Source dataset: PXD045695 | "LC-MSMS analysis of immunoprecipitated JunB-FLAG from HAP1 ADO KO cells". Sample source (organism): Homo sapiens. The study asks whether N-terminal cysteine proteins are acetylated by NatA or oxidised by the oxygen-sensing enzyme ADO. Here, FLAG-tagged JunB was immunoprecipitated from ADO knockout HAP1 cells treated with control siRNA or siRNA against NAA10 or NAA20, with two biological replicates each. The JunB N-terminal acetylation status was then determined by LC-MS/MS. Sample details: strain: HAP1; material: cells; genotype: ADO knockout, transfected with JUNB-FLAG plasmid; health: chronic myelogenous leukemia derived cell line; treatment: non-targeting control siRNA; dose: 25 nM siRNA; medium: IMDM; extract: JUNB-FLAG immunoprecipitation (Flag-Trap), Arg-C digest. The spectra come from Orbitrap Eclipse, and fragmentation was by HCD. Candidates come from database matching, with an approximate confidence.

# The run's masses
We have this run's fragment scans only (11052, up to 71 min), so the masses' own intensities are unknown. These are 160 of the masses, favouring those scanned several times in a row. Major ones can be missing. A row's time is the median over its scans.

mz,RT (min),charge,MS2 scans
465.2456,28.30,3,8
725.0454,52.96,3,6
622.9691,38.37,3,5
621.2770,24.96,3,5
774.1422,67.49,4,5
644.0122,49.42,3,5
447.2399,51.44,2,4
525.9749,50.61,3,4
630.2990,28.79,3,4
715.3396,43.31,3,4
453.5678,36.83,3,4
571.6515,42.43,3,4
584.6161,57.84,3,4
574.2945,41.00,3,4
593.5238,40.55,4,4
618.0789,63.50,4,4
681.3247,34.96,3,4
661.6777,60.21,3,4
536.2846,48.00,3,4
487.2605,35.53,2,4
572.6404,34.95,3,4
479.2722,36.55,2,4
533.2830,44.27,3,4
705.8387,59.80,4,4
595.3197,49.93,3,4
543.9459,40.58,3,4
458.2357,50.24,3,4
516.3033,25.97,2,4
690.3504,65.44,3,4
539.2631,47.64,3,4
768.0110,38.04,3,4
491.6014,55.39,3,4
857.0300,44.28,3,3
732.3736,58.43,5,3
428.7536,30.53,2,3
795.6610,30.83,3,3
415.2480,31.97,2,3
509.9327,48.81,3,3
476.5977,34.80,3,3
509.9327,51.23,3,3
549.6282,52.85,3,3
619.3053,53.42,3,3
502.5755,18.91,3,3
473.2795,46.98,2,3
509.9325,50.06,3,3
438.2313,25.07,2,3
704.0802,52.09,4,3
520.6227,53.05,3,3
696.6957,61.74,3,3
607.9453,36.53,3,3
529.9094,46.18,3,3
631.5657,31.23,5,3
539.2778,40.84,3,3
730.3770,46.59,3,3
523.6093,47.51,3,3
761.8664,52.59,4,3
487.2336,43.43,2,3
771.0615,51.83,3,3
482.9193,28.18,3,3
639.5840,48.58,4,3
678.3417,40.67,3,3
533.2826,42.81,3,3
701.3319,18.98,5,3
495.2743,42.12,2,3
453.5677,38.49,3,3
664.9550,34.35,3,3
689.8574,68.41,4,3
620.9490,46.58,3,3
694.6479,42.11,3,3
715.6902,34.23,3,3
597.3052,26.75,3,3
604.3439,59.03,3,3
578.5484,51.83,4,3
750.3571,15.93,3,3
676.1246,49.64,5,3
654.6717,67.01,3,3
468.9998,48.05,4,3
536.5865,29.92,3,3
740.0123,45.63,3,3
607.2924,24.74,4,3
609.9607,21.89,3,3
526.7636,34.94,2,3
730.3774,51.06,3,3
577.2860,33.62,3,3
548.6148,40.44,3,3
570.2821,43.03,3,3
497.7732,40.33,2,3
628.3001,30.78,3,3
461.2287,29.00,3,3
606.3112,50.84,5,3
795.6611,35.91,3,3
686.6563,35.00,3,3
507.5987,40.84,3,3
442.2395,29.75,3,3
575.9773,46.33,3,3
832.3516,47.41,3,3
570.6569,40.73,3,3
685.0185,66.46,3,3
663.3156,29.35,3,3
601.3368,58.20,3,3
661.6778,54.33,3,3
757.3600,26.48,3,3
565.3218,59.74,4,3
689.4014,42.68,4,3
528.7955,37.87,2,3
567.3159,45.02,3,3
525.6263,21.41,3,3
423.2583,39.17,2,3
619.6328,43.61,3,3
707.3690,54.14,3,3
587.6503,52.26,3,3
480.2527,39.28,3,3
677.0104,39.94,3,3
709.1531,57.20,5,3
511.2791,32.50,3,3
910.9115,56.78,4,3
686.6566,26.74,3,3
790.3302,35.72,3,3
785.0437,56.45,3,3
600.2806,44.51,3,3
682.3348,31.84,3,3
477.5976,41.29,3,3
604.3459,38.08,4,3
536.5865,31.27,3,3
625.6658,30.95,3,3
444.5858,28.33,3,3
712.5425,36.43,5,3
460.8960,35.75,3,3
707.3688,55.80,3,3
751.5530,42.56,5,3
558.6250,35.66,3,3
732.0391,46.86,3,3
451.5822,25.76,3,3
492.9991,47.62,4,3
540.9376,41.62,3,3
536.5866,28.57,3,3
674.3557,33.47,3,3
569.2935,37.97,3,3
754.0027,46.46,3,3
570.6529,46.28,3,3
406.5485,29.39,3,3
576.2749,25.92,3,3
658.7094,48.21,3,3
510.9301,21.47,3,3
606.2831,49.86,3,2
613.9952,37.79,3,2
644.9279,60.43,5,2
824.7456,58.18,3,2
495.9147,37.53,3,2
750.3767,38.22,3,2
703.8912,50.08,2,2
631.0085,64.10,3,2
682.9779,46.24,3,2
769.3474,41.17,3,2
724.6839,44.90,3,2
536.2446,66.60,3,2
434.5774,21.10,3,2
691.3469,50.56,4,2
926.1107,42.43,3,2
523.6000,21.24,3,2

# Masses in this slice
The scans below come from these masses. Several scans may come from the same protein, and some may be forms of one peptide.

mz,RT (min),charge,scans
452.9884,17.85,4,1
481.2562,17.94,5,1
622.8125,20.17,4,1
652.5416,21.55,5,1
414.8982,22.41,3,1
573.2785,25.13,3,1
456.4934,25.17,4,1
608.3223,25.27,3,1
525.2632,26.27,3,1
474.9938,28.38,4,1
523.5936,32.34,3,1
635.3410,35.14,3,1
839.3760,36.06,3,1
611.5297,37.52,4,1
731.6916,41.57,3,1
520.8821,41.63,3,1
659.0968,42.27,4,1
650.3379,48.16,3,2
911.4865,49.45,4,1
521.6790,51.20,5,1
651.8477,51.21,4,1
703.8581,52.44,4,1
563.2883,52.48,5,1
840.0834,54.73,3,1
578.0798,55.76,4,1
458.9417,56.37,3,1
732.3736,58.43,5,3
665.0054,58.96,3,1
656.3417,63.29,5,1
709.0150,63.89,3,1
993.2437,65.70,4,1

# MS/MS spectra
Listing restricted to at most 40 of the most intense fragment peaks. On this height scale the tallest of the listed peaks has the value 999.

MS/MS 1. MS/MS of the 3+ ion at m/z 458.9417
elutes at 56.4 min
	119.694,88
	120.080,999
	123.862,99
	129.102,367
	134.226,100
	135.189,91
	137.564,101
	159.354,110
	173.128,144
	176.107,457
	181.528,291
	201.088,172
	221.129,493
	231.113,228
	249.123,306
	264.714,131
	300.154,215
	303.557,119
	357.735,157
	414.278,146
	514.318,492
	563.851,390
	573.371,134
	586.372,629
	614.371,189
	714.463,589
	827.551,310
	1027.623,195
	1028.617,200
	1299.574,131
Sequences that fit:
1. FTVAELKQLVAR	very strong, 99%
Explained peaks:
y5	586.37
y6	714.46
y6 2+	357.74
y7	827.55
y7 2+	414.28
y9	1027.62
y9 2+	514.32
y10 2+	563.85
y11 2+	614.37
b2	249.12
b2-H2O	231.11
a2	221.13
internal AE	201.09
internal VAE	300.15
imm F	120.08

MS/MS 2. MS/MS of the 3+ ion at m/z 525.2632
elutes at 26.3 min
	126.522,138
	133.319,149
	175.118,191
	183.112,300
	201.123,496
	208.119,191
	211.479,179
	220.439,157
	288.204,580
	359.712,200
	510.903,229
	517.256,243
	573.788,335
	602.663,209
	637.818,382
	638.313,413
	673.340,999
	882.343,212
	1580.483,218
Sequences that fit:
1. EVAQLRAENC[+57.0215]DLR	very strong, 99%
Explained peaks:
y1	175.12
y2	288.20
y8 2+	517.26
y9 2+	573.79
y10 2+	637.82
y11 2+	673.34
a2	201.12

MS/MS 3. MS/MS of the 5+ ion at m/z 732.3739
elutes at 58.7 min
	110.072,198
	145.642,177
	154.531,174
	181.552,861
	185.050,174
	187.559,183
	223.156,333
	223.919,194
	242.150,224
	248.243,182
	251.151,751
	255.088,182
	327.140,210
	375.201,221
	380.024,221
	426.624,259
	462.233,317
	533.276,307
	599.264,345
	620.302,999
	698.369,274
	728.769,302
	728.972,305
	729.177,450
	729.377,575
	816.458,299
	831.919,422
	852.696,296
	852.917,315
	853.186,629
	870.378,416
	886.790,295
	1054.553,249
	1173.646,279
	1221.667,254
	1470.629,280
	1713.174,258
Sequences that fit:
1. HLSC[+57.0215]TVGDLQTKIDGLEKTNSKLQEELSAATDR	weak, 60%
2. another sequence or form	weak, 40%
Explained peaks:
y4	462.23
y5	533.28
y6	620.30
y15 2+	831.92
b2	251.15
b5	599.26
b8	870.38
a2	223.16
precursor-H2O 5+	728.77
precursor-NH3 5+	728.97
imm H	110.07
precursor-NH3 5+ isotope	729.18
precursor-NH3 5+ 2nd isotope	729.38

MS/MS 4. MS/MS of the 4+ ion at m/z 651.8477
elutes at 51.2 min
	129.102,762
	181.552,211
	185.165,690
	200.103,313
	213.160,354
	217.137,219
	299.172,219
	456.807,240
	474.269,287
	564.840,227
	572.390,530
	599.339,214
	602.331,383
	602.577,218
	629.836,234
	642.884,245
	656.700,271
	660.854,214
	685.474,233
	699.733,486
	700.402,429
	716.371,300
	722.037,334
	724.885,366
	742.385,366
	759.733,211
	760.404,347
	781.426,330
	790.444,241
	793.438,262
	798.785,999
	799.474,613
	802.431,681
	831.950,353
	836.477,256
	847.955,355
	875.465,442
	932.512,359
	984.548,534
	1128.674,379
Sequences that fit:
1. AQKLADDLSTLQEKMAATSKEVAR	very strong, 99%
Explained peaks:
y4	474.27
y7	790.44
y9	932.51
y12 2+	660.85
y13 2+	724.89
y14 2+	781.43
y15 2+	831.95
y16 2+	875.47
y20 3+	722.04
y21 3+	759.73
y22 3+	802.43
b2	200.10
y13-NH3 2+	716.37

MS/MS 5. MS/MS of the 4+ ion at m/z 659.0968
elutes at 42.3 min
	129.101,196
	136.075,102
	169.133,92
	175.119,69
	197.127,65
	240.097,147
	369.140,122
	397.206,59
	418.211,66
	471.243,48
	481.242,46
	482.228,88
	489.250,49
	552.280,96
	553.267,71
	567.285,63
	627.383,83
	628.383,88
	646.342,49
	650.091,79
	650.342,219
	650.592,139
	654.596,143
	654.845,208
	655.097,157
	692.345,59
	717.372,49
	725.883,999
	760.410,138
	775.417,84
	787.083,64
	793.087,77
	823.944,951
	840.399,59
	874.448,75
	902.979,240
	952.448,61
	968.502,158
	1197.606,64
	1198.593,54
Sequences that fit:
1. QQEIAKMGTPVPRPPQDMGQIGVR	strong, 90%
Explained peaks:
y1	175.12
y7	760.41
y11	1197.61
y13 2+	725.88
y14 2+	775.42
y15 2+	823.94
y17 2+	902.98
y18 2+	968.50
y22 3+	793.09
y13-NH3 2+	717.37
b2-NH3	240.10
b3-NH3	369.14
b4-H2O	481.24
b4-NH3	482.23
b5-H2O	552.28
b5-NH3	553.27
precursor-H2O 4+	654.60
precursor-NH3 4+	654.85
internal PV-CO	169.13
internal PV	197.13
internal KMGT	418.21
precursor-NH3 4+ isotope	655.10

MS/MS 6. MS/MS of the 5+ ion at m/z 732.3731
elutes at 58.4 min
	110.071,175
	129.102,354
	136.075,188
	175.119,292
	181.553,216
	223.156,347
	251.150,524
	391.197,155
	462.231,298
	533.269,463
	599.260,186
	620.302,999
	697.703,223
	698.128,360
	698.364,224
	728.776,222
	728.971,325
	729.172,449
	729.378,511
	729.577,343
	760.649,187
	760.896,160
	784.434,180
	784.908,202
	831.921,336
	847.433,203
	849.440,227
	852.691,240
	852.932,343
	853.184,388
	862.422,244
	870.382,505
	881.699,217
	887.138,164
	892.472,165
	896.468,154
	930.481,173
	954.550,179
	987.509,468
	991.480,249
Sequences that fit:
1. HLSC[+57.0215]TVGDLQTKIDGLEKTNSKLQEELSAATDR	strong, 90%
Explained peaks:
y1	175.12
y3	391.20
y4	462.23
y5	533.27
y6	620.30
y8	862.42
y9	991.48
y15 2+	831.92
y24 3+	892.47
y27 3+	987.51
b2	251.15
b5	599.26
b8	870.38
a2	223.16
precursor-H2O 5+	728.78
precursor-NH3 5+	728.97
imm H	110.07
precursor-NH3 5+ isotope	729.17
precursor-NH3 5+ 2nd isotope	729.38
precursor-NH3 5+ 3rd isotope	729.58

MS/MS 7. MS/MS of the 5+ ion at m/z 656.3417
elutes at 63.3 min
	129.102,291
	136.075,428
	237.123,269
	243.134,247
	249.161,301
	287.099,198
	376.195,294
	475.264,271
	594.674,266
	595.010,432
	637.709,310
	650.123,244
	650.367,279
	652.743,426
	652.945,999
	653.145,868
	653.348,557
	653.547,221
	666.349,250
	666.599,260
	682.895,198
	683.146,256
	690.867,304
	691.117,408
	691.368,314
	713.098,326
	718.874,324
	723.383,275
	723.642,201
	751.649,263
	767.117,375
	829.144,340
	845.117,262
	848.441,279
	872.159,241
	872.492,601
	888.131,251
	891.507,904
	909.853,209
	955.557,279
Sequences that fit:
1. QFLEVELDQAREKYVQELAAVRADAETR	weak, 60%
2. another sequence or form	weak, 40%
Explained peaks:
precursor-H2O 5+	652.74
precursor-NH3 5+	652.95
imm Y	136.08
precursor-NH3 5+ isotope	653.15
precursor-NH3 5+ 2nd isotope	653.35
precursor-NH3 5+ 3rd isotope	653.55

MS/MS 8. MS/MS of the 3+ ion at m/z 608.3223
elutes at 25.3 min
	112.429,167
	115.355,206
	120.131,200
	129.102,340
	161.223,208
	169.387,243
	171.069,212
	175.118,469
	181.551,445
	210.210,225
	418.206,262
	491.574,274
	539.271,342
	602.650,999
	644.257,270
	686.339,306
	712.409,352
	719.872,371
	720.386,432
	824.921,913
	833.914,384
Sequences that fit:
1. RVEPGSPAEAAALRAGDR	weak, 60%
2. another sequence or form	weak, 40%
Explained peaks:
y1	175.12
y4	418.21
y15 2+	719.87
y17 2+	833.91
b17 2+	824.92
precursor-NH3 3+	602.65

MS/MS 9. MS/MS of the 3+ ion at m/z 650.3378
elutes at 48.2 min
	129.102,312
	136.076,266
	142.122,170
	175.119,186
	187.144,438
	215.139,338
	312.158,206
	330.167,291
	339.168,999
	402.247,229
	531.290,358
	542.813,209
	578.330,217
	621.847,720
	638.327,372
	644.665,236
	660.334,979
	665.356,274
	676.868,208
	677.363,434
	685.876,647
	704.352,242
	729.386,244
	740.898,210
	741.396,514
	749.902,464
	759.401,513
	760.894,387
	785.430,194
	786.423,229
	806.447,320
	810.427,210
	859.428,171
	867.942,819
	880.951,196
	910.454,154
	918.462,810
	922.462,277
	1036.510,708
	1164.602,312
Sequences that fit:
1. ITDVLDQKNYVEELNR	very strong, 99%
Explained peaks:
y1	175.12
y3	402.25
y4	531.29
y5	660.33
y6	759.40
y7	922.46
y8	1036.51
y9	1164.60
y11 2+	704.35
y12 2+	760.89
y13 2+	810.43
y14 2+	867.94
y15 2+	918.46
b2	215.14
b3	330.17
y6-H2O	741.40
y10-NH3 2+	638.33
y14-NH3 2+	859.43
b3-H2O	312.16
a2	187.14
precursor-NH3 3+	644.67
imm Y	136.08

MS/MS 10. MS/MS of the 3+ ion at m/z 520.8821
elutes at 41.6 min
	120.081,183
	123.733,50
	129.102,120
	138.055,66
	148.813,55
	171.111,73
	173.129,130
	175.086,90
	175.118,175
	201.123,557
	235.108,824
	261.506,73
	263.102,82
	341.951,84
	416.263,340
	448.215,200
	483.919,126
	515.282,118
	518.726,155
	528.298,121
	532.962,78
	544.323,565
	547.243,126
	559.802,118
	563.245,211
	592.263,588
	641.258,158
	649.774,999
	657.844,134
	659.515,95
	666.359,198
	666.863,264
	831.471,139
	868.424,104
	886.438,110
Sequences that fit:
1. DFDFC[+57.0215]REMNGNR	strong, 90%
Explained peaks:
y1	175.12
y8 2+	518.73
y9 2+	592.26
y10 2+	649.77
b2	263.10
y10-NH3 2+	641.26
a2	235.11
imm F	120.08

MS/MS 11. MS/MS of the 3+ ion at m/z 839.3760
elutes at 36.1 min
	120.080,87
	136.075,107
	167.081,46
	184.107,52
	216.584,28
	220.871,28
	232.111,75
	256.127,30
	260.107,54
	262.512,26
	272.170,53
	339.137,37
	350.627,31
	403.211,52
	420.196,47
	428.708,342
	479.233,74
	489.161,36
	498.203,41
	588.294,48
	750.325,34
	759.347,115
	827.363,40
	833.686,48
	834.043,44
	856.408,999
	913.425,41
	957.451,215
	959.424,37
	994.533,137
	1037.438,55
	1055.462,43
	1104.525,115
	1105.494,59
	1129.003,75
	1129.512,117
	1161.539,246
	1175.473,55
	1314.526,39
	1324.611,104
Sequences that fit:
1. QMSC[+57.0215]VNKESQYGFTPGNGQMPR	strong, 90%
Explained peaks:
y2	272.17
y3	403.21
y5	588.29
y7	759.35
y8	856.41
y8 2+	428.71
y9	957.45
y9 2+	479.23
y10	1104.53
y11	1161.54
y12	1324.61
y20 2+	1129.00
b2	260.11
y8-NH3 2+	420.20
b4-H2O	489.16
b8-H2O	959.42
b10-NH3	1175.47
a2	232.11
precursor-NH3 3+	833.69
internal TPG	256.13
imm F	120.08
imm Y	136.08
y20 2+ isotope	1129.51

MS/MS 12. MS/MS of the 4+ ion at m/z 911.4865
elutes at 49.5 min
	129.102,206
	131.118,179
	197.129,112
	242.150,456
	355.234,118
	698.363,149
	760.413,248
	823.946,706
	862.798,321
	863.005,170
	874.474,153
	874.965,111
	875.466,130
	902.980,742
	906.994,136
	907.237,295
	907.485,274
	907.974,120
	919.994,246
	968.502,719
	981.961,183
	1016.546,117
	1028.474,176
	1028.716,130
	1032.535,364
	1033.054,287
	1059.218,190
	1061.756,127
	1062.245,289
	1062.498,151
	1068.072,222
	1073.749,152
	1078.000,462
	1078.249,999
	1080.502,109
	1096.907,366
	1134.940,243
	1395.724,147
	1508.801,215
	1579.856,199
Compared with scan 5, this peptide measures about 1009.56 Da heavier. Shared peaks include that scan's y7, y15 2+, y17 2+ and y18 2+.
Sequences that fit:
1. AAVLLEQERQQEIAKMGTPVPRPPQDMGQIGVR	strong, 90%
Explained peaks:
y7	760.41
y15 2+	823.95
y16 2+	874.47
y17 2+	902.98
y18 2+	968.50
y19 2+	1032.54
y20 2+	1068.07
y28 3+	1059.22
y29 3+	1096.91
b3	242.15
b4	355.23
b12	1395.72
b12 2+	698.36
b13	1508.80
b14	1579.86
b16 2+	919.99
precursor-H2O 4+	906.99
precursor-NH3 4+	907.24
internal PV	197.13
precursor-NH3 4+ isotope	907.49

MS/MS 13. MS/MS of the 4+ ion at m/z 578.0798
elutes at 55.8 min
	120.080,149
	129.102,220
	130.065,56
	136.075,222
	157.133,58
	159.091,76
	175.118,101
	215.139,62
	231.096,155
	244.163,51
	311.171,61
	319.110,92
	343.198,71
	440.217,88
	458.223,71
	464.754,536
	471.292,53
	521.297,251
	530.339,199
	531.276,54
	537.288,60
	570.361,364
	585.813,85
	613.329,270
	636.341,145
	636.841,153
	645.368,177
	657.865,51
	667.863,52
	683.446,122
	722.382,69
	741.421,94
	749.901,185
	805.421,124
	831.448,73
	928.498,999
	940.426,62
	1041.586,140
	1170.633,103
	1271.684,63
Sequences that fit:
1. VKSAIAIQGGLTELPWDGGLKR	very strong, 99%
Explained peaks:
y1	175.12
y5	530.34
y6	645.37
y7	831.45
y8	928.50
y8 2+	464.75
y9	1041.59
y9 2+	521.30
y10	1170.63
y10 2+	585.81
y11	1271.68
y11 2+	636.34
y14 2+	749.90
b6	570.36
b7	683.45
y15-NH3 2+	805.42
internal LT	215.14
internal TE	231.10
internal SAIA	343.20
imm W	159.09
y11 2+ isotope	636.84

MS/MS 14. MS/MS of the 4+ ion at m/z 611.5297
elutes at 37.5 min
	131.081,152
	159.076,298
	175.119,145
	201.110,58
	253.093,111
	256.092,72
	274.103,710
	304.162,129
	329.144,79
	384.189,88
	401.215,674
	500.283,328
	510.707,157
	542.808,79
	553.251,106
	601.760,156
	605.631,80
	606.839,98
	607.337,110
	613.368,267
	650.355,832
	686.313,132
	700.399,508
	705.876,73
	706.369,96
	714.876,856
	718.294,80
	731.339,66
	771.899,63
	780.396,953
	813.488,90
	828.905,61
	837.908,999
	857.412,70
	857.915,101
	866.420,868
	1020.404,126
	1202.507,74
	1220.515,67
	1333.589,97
Sequences that fit:
1. DHFGFNPEKPWGHRGDFDER	strong, 90%
Explained peaks:
y1	175.12
y2	304.16
y11 2+	686.31
b2	253.09
b6	718.29
Probable second peptide in the scan: TGDMESQRDLSLVPER (3+, m/z 611.63): b2 159.08, b3 274.10, y3 401.22, y4 500.28, y5 613.37, y6 700.40, y7 813.49, b9 1020.40, b11 1220.52

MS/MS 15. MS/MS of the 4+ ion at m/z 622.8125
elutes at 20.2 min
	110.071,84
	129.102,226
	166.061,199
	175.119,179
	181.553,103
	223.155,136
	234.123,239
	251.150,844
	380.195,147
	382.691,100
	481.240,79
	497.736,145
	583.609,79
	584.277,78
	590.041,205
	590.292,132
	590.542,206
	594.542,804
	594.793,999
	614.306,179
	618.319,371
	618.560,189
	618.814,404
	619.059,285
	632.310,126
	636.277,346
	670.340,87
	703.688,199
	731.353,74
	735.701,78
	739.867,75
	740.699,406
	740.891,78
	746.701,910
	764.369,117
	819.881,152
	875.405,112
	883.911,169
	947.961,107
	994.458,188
Sequences that fit:
1. LHETLKQC[+57.0215]QDLKTEKSQMDR	very strong, 99%
Explained peaks:
y1	175.12
y5	636.28
y6	764.37
y6 2+	382.69
y8	994.46
y8 2+	497.74
y10 2+	618.32
y12 2+	739.87
y13 2+	819.88
y14 2+	883.91
y15 2+	947.96
y15 3+	632.31
y17 3+	703.69
y18 3+	746.70
y19 4+	594.54
b2	251.15
b3	380.20
b4	481.24
y7-H2O	875.41
y12-NH3 2+	731.35
a2	223.16
precursor-NH3 4+	618.56
imm H	110.07
y19 4+ isotope	594.79
precursor-NH3 4+ isotope	618.81

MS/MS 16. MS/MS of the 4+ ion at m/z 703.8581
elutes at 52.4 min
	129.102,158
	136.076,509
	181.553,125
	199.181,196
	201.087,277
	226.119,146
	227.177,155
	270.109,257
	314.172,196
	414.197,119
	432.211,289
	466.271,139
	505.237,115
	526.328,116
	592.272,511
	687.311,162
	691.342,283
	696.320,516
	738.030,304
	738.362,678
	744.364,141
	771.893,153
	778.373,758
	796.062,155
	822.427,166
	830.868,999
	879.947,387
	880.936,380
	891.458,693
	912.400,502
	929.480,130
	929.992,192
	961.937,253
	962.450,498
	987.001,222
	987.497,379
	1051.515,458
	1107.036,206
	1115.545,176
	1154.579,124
Sequences that fit:
1. EALLGVQEDVDEYVKLGHEEQQKR	strong, 90%
Explained peaks:
y13 2+	822.43
y14 2+	879.95
y15 2+	929.48
y16 2+	987.00
y17 2+	1051.52
y18 2+	1115.55
y20 3+	796.06
b2	201.09
b3	314.17
y18-NH3 2+	1107.04
b5-H2O	466.27
internal GVQE	414.20
imm Y	136.08
y16 2+ isotope	987.50
Probable second peptide in the scan: HGMFLVRDSSTC[+57.0215]PGDYVLSVSENSR (4+, m/z 704.08): y4 505.24, y5 592.27, y6 691.34, y7 778.37, y8 891.46

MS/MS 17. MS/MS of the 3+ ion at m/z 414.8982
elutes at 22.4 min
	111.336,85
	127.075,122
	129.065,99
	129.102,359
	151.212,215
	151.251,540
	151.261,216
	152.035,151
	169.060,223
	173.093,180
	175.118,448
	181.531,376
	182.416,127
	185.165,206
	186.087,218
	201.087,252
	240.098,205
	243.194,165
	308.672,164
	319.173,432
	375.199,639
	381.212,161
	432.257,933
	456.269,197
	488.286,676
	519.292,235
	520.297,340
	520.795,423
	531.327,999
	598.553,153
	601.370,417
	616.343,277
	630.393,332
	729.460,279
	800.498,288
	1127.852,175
Sequences that fit:
1. GQQEAKLLAER	very strong, 99%
Explained peaks:
y1	175.12
y3	375.20
y4	488.29
y5	601.37
y6	729.46
y7	800.50
b2	186.09
y8-H2O 2+	456.27
y9-H2O 2+	520.30
y9-NH3 2+	520.80
b2-NH3	169.06

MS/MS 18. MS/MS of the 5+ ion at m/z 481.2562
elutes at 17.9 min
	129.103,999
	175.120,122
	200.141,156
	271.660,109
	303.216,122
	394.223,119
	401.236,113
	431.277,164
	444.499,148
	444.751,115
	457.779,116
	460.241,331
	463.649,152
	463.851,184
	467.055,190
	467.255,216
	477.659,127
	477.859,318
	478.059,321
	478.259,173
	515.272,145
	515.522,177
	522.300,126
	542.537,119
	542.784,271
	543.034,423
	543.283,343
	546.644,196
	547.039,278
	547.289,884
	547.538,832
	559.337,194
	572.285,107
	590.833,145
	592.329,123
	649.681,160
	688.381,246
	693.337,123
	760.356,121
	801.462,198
Sequences that fit:
1. AKQQGDHSLKEHELLEQQKR	very strong, 99%
Explained peaks:
y1	175.12
y2	303.22
y3	431.28
y4	559.34
y5	688.38
y6	801.46
y6 2+	401.24
y7 2+	457.78
y8 2+	522.30
y9 2+	590.83
y9 3+	394.22
y13 3+	546.64
y14 3+	592.33
y16 3+	649.68
y19 5+	467.06
b2	200.14
b10 2+	547.29
y4-NH3 2+	271.66
precursor-H2O 5+	477.66
precursor-NH3 5+	477.86
y19 5+ isotope	467.26
precursor-NH3 5+ isotope	478.06
precursor-NH3 5+ 2nd isotope	478.26

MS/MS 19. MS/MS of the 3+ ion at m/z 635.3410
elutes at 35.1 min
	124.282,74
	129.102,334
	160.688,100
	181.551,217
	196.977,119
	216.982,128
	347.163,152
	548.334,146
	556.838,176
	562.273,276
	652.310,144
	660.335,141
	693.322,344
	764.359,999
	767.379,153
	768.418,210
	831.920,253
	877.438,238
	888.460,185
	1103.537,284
Sequences that fit:
1. KLLTEKDAQIAMMQQR	strong, 90%
Explained peaks:
y4	562.27
y5	693.32
y5 2+	347.16
y6	764.36
y7	877.44
y11 2+	660.34
y14 2+	831.92
y15 2+	888.46

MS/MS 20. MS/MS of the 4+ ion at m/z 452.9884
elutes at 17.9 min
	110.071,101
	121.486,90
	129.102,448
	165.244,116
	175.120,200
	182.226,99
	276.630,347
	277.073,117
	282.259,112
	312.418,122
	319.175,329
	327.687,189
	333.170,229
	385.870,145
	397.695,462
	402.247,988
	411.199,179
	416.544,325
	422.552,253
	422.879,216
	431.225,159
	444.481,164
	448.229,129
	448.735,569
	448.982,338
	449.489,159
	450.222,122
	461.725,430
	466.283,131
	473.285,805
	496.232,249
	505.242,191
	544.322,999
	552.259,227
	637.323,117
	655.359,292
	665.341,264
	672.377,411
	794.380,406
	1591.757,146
Sequences that fit:
1. HREELEQSKQAAGGLR	very strong, 99%
Explained peaks:
y1	175.12
y4	402.25
y5	473.29
y6	544.32
y7	672.38
b4	552.26
b4 2+	276.63
b5	665.34
b5 2+	333.17
b6	794.38
b6 2+	397.70
b7 2+	461.73
b8 2+	505.24
b10 3+	422.55
y7-NH3	655.36
b8-H2O 2+	496.23
precursor-NH3 4+	448.74
imm H	110.07
precursor-NH3 4+ isotope	448.98

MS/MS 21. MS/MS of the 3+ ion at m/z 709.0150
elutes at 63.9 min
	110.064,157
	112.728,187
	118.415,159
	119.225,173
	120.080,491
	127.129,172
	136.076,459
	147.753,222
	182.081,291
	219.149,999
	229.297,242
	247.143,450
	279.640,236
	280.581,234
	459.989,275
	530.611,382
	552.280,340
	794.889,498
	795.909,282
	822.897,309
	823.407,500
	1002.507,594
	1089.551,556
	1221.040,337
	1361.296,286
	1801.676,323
Sequences that fit:
1. FVYAGPAGSWSPFHADIFR	weak, 60%
2. another sequence or form	weak, 40%
Explained peaks:
y8	1002.51
y9	1089.55
y15 2+	822.90
b2	247.14
a2	219.15
imm F	120.08
imm Y	136.08

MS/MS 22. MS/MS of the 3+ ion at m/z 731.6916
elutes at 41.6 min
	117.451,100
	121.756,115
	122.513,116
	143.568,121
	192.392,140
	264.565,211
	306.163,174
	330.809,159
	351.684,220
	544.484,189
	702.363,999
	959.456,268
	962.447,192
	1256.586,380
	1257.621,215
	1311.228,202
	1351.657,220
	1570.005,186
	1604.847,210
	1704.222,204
Sequences that fit:
1. TGTLIQGHEPEAGEAPLGEMR	weak, 60%
2. another sequence or form	weak, 40%
Explained peaks:
y2	306.16
y6	702.36
y6 2+	351.68
y9	959.46
y12	1256.59

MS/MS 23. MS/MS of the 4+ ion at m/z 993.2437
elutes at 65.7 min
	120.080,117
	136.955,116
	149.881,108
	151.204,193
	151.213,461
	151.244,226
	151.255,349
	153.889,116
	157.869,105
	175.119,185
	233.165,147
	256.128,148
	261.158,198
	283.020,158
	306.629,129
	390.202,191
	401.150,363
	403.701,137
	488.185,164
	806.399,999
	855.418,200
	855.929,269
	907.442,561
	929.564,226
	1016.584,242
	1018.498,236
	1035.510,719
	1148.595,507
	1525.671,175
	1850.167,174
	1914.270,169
Sequences that fit:
1. FLELQKVASSSSGNNFLSGSPASPMGDILQTPQFQMR	strong, 90%
Explained peaks:
y1	175.12
y6	806.40
y6 2+	403.70
y7	907.44
y8	1035.51
y9	1148.60
b2	261.16
b3	390.20
b9	1016.58
b16 2+	855.42
b20-H2O 2+	1018.50
a2	233.17
internal SPA	256.13
internal PMGD	401.15
imm F	120.08

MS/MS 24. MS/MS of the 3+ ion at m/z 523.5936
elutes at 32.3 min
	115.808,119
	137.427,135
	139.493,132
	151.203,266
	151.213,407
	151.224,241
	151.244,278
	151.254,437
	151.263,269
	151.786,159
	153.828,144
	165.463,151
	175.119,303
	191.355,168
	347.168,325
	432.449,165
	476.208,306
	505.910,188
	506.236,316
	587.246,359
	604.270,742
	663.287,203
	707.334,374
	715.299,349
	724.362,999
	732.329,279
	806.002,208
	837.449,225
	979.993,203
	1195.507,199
Sequences that fit:
1. IPLGNDNIQQEGDR	strong, 90%
Explained peaks:
y1	175.12
y3	347.17
y4	476.21
y5	604.27
y6	732.33
b7	724.36
b8	837.45
y5-NH3	587.25
y6-NH3	715.30
b7-NH3	707.33

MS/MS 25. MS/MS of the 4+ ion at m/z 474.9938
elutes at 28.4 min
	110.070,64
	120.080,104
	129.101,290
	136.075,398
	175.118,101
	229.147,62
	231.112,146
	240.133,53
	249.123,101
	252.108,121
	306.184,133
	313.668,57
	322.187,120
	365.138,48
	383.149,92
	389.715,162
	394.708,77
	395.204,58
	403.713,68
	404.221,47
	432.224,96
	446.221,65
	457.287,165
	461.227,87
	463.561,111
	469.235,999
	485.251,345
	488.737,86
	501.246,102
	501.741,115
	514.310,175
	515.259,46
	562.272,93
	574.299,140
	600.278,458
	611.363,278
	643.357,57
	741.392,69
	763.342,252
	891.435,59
Sequences that fit:
1. HNMPGPKVDFYPGPGKR	very strong, 99%
Explained peaks:
y1	175.12
y4	457.29
y4 2+	229.15
y5	514.31
y6	611.36
y6 2+	306.18
b2	252.11
b3	383.15
b9 2+	488.74
b10 2+	562.27
b3-H2O	365.14
imm H	110.07
imm F	120.08
imm Y	136.08
Probable second peptide in the scan: EFKQKYDYFR (3+, m/z 475.24): y2 322.19, y3 485.25, y4 600.28, y5 763.34, y6 891.44

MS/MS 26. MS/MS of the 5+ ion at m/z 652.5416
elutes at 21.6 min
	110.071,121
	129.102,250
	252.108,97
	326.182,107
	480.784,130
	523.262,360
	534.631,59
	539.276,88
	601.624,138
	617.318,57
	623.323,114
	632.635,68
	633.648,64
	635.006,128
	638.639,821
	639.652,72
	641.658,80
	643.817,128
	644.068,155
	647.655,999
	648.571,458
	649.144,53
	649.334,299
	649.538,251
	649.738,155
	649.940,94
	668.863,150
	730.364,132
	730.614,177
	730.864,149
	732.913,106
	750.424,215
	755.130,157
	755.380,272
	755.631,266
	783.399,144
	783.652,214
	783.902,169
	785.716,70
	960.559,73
Sequences that fit: unassigned

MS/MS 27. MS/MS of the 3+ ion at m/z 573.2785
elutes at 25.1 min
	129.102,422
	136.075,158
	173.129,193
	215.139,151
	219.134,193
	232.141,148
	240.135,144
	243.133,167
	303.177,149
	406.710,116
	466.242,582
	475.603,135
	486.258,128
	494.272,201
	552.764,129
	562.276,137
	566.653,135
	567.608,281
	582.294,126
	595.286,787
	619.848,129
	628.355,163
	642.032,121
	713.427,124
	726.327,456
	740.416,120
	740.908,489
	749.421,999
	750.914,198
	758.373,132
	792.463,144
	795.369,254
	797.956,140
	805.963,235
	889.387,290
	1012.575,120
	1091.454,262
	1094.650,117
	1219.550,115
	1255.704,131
Sequences that fit:
1. KELQKSDYMEYAGR	very strong, 99%
Explained peaks:
y2	232.14
y3	303.18
y4	466.24
y5	595.29
y6	726.33
y7	889.39
y9	1091.45
y10	1219.55
y13 2+	795.37
b9 2+	562.28
b2-H2O	240.14
b7-NH3 2+	406.71
precursor-NH3 3+	567.61
internal EL-CO	215.14
internal EL	243.13
imm Y	136.08

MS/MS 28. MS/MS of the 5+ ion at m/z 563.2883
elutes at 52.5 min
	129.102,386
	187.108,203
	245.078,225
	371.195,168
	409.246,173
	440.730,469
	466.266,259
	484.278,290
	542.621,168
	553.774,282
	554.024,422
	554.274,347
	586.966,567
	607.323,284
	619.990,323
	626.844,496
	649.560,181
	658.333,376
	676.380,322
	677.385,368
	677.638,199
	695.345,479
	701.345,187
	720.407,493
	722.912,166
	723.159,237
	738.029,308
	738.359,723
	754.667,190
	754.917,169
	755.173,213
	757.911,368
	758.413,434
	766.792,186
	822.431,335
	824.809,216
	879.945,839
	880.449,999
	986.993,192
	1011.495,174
Same neutral mass as scan 16, in a different charge state and at about the same time. The peaks in common include that scan's y13 2+, y14 2+ and y16 2+.
Sequences that fit:
1. EALLGVQEDVDEYVKLGHEEQQKR	strong, 90%
Explained peaks:
y8	1011.50
y10 2+	626.84
y11 2+	676.38
y12 2+	757.91
y13 2+	822.43
y14 2+	879.95
y14 3+	586.97
y15 3+	619.99
y16 2+	986.99
y16 3+	658.33
y17 3+	701.35
b5	484.28
b4-H2O	409.25
b5-H2O	466.27
y12 2+ isotope	758.41
y14 2+ isotope	880.45

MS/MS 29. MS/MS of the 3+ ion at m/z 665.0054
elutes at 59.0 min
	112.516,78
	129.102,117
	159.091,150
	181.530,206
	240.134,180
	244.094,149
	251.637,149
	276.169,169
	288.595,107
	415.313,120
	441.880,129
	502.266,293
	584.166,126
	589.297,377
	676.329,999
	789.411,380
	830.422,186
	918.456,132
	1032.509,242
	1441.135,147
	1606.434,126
Sequences that fit:
1. EKIYQWINELSSPETR	strong, 90%
Explained peaks:
y2	276.17
y4	502.27
y4 2+	251.64
y5	589.30
y6	676.33
y7	789.41
y8	918.46
y9	1032.51
b2-H2O	240.13
b6-H2O	830.42
internal NE	244.09
imm W	159.09

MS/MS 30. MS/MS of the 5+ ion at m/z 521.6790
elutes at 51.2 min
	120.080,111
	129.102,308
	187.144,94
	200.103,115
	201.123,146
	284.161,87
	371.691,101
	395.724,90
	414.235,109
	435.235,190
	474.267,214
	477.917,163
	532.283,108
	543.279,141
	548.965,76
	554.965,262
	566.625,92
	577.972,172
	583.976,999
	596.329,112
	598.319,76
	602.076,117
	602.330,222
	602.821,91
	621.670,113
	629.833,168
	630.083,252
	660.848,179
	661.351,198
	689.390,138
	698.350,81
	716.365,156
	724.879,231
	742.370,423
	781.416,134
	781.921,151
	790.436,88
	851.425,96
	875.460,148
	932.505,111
The same neutral mass as scan 4, at another charge and at about the same time. Recurring here: scan 4's b2, y4, y7, y9, y12 2+, y13 2+, y14 2+ and y16 2+.
Sequences that fit:
1. AQKLADDLSTLQEKMAATSKEVAR	very strong, 99%
Explained peaks:
y4	474.27
y6	689.39
y7	790.44
y7 2+	395.72
y9	932.51
y10 2+	532.28
y11 2+	596.33
y12 2+	660.85
y13 2+	724.88
y14 2+	781.42
y15 3+	554.97
y16 2+	875.46
y16 3+	583.98
y17 3+	621.67
y19 3+	698.35
b2	200.10
b7	742.37
b7 2+	371.69
y13-NH3 2+	716.37
internal LS	201.12
y12 2+ isotope	661.35
y14 2+ isotope	781.92

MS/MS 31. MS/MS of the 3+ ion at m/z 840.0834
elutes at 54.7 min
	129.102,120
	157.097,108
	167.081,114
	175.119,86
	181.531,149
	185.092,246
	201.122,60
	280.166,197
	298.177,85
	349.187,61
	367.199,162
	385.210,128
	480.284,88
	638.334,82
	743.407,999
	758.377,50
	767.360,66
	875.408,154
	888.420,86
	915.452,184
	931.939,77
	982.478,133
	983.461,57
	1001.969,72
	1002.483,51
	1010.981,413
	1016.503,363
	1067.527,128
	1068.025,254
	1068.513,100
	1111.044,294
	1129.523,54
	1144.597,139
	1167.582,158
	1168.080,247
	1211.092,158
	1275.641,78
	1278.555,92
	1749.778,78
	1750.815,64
Sequences that fit:
1. PSLSLGTITDEEMKTGDPQETLR	very strong, 99%
Explained peaks:
y1	175.12
y6	743.41
y8	915.45
y9	1016.50
y10	1144.60
y11	1275.64
y11 2+	638.33
y13 2+	767.36
y15	1749.78
y15 2+	875.41
y16 2+	931.94
y17 2+	982.48
y18 2+	1010.98
y19 2+	1067.53
y20 2+	1111.04
y21 2+	1167.58
y22 2+	1211.09
b2	185.09
b3	298.18
b4	385.21
b17 2+	888.42
y18-H2O 2+	1001.97
y18-NH3 2+	1002.48
b2-H2O	167.08
b3-H2O	280.17
b4-H2O	367.20
b5-H2O	480.28
a2	157.10
internal SL	201.12
y19 2+ isotope	1068.03
y21 2+ isotope	1168.08

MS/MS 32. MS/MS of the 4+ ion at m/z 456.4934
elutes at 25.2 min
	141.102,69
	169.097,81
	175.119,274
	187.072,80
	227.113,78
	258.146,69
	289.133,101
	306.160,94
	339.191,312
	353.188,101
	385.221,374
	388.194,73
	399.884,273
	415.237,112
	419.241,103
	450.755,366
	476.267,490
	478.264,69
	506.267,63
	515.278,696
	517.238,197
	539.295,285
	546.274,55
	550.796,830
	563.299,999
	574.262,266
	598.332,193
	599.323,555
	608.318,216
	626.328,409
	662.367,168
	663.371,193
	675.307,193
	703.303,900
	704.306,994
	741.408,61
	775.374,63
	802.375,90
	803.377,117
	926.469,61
Sequences that fit:
1. RVEPGSPAEAAALRAGDR	strong, 90%
Explained peaks:
y1	175.12
y8 2+	415.24
y9 2+	450.76
y10 2+	515.28
y11 2+	550.80
y12 2+	599.32
y12 3+	399.88
b3	385.22
b5	539.30
b6	626.33
y7-NH3	741.41
y10-H2O 2+	506.27
b6-H2O	608.32
b7-H2O 2+	353.19
a6	598.33
internal PA-CO	141.10
internal PA	169.10
Probable second peptide in the scan: SRSGEGEVSGLMR (3+, m/z 455.56): y2 306.16, b4 388.19, y4 476.27, b5 517.24, y5 563.30, b6 574.26, y6 662.37, b7 703.30, b8 802.38

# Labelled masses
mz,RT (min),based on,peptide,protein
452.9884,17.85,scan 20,HREELEQSKQAAGGLR,NUMA1
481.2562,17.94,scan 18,AKQQGDHSLKEHELLEQQKR,SF3B2
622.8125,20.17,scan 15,LHETLKQC[+57.0215]QDLKTEKSQMDR,NUMA1
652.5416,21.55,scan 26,no label,-
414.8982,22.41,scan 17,GQQEAKLLAER,NUMA1
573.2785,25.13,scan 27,KELQKSDYMEYAGR,ALG13
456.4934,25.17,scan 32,RVEPGSPAEAAALRAGDR,NHERF2
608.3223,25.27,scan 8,RVEPGSPAEAAALRAGDR (uncertain),"NHERF2, if the peptide is right"
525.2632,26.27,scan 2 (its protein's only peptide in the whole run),EVAQLRAENC[+57.0215]DLR,TARS3 (rests on one peptide)
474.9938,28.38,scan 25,HNMPGPKVDFYPGPGKR,ALG13
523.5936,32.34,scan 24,IPLGNDNIQQEGDR,SCAF8
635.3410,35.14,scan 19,KLLTEKDAQIAMMQQR,NUMA1
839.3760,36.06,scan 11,QMSC[+57.0215]VNKESQYGFTPGNGQMPR,ALG13
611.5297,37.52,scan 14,DHFGFNPEKPWGHRGDFDER,SCAF8
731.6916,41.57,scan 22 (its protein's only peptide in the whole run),TGTLIQGHEPEAGEAPLGEMR (uncertain),"ZNF516, if the peptide is right (rests on one peptide)"
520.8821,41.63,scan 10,DFDFC[+57.0215]REMNGNR,SCAF8
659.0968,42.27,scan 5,QQEIAKMGTPVPRPPQDMGQIGVR,SF3B2
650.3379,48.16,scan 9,ITDVLDQKNYVEELNR,RUFY1
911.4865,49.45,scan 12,AAVLLEQERQQEIAKMGTPVPRPPQDMGQIGVR,SF3B2
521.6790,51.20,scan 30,AQKLADDLSTLQEKMAATSKEVAR,NUMA1
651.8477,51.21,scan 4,AQKLADDLSTLQEKMAATSKEVAR,NUMA1
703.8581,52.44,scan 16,EALLGVQEDVDEYVKLGHEEQQKR,RCN2
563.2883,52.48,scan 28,EALLGVQEDVDEYVKLGHEEQQKR,RCN2
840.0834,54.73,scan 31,PSLSLGTITDEEMKTGDPQETLR,NUMA1
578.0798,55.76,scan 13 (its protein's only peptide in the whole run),VKSAIAIQGGLTELPWDGGLKR,GPAT3 (rests on one peptide)
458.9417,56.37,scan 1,FTVAELKQLVAR,SF3B2
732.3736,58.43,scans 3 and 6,HLSC[+57.0215]TVGDLQTKIDGLEKTNSKLQEELSAATDR,RUFY1
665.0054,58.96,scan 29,EKIYQWINELSSPETR,CNOT9
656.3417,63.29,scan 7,QFLEVELDQAREKYVQELAAVRADAETR (uncertain),"NUMA1, if the peptide is right"
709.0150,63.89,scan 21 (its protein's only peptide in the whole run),FVYAGPAGSWSPFHADIFR (uncertain),"JMJD4, if the peptide is right (rests on one peptide)"
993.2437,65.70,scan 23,FLELQKVASSSSGNNFLSGSPASPMGDILQTPQFQMR,NUMA1

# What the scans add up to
- Scans 1, 5, 12 and 18: 4 peptides of Splicing factor 3B subunit 2 (SF3B2, Q13435). These scans cover residues 164-216 and 460-471 of its 895 residues.
- Scans 4, 15, 17, 19, 20, 23, 30 and 31: 7 peptides of Nuclear mitotic apparatus protein 1 (NUMA1, Q14980). These scans cover residues 181-217, 242-257, 292-311, 444-454, 895-918, 1381-1396 and 1944-1966 of its 2115 residues. Scan 7 may belong here too.
- Scans 6 and 9: 2 peptides of RUN and FYVE domain-containing protein 1 (RUFY1, Q96T51). These scans cover residues 301-349 of its 708 residues. Scan 3 may belong here too.
- Scans 10, 14 and 24: 3 peptides of SR-related and CTD-associated factor 8 (SCAF8, Q9UPN6). These scans cover residues 1001-1014, 1083-1102 and 1166-1177 of its 1271 residues.
- Scans 11, 25 and 27: 3 peptides of UDP-N-acetylglucosamine transferase subunit ALG13 (ALG13, Q9NP73). These scans cover residues 478-491, 668-684 and 705-726 of its 1137 residues.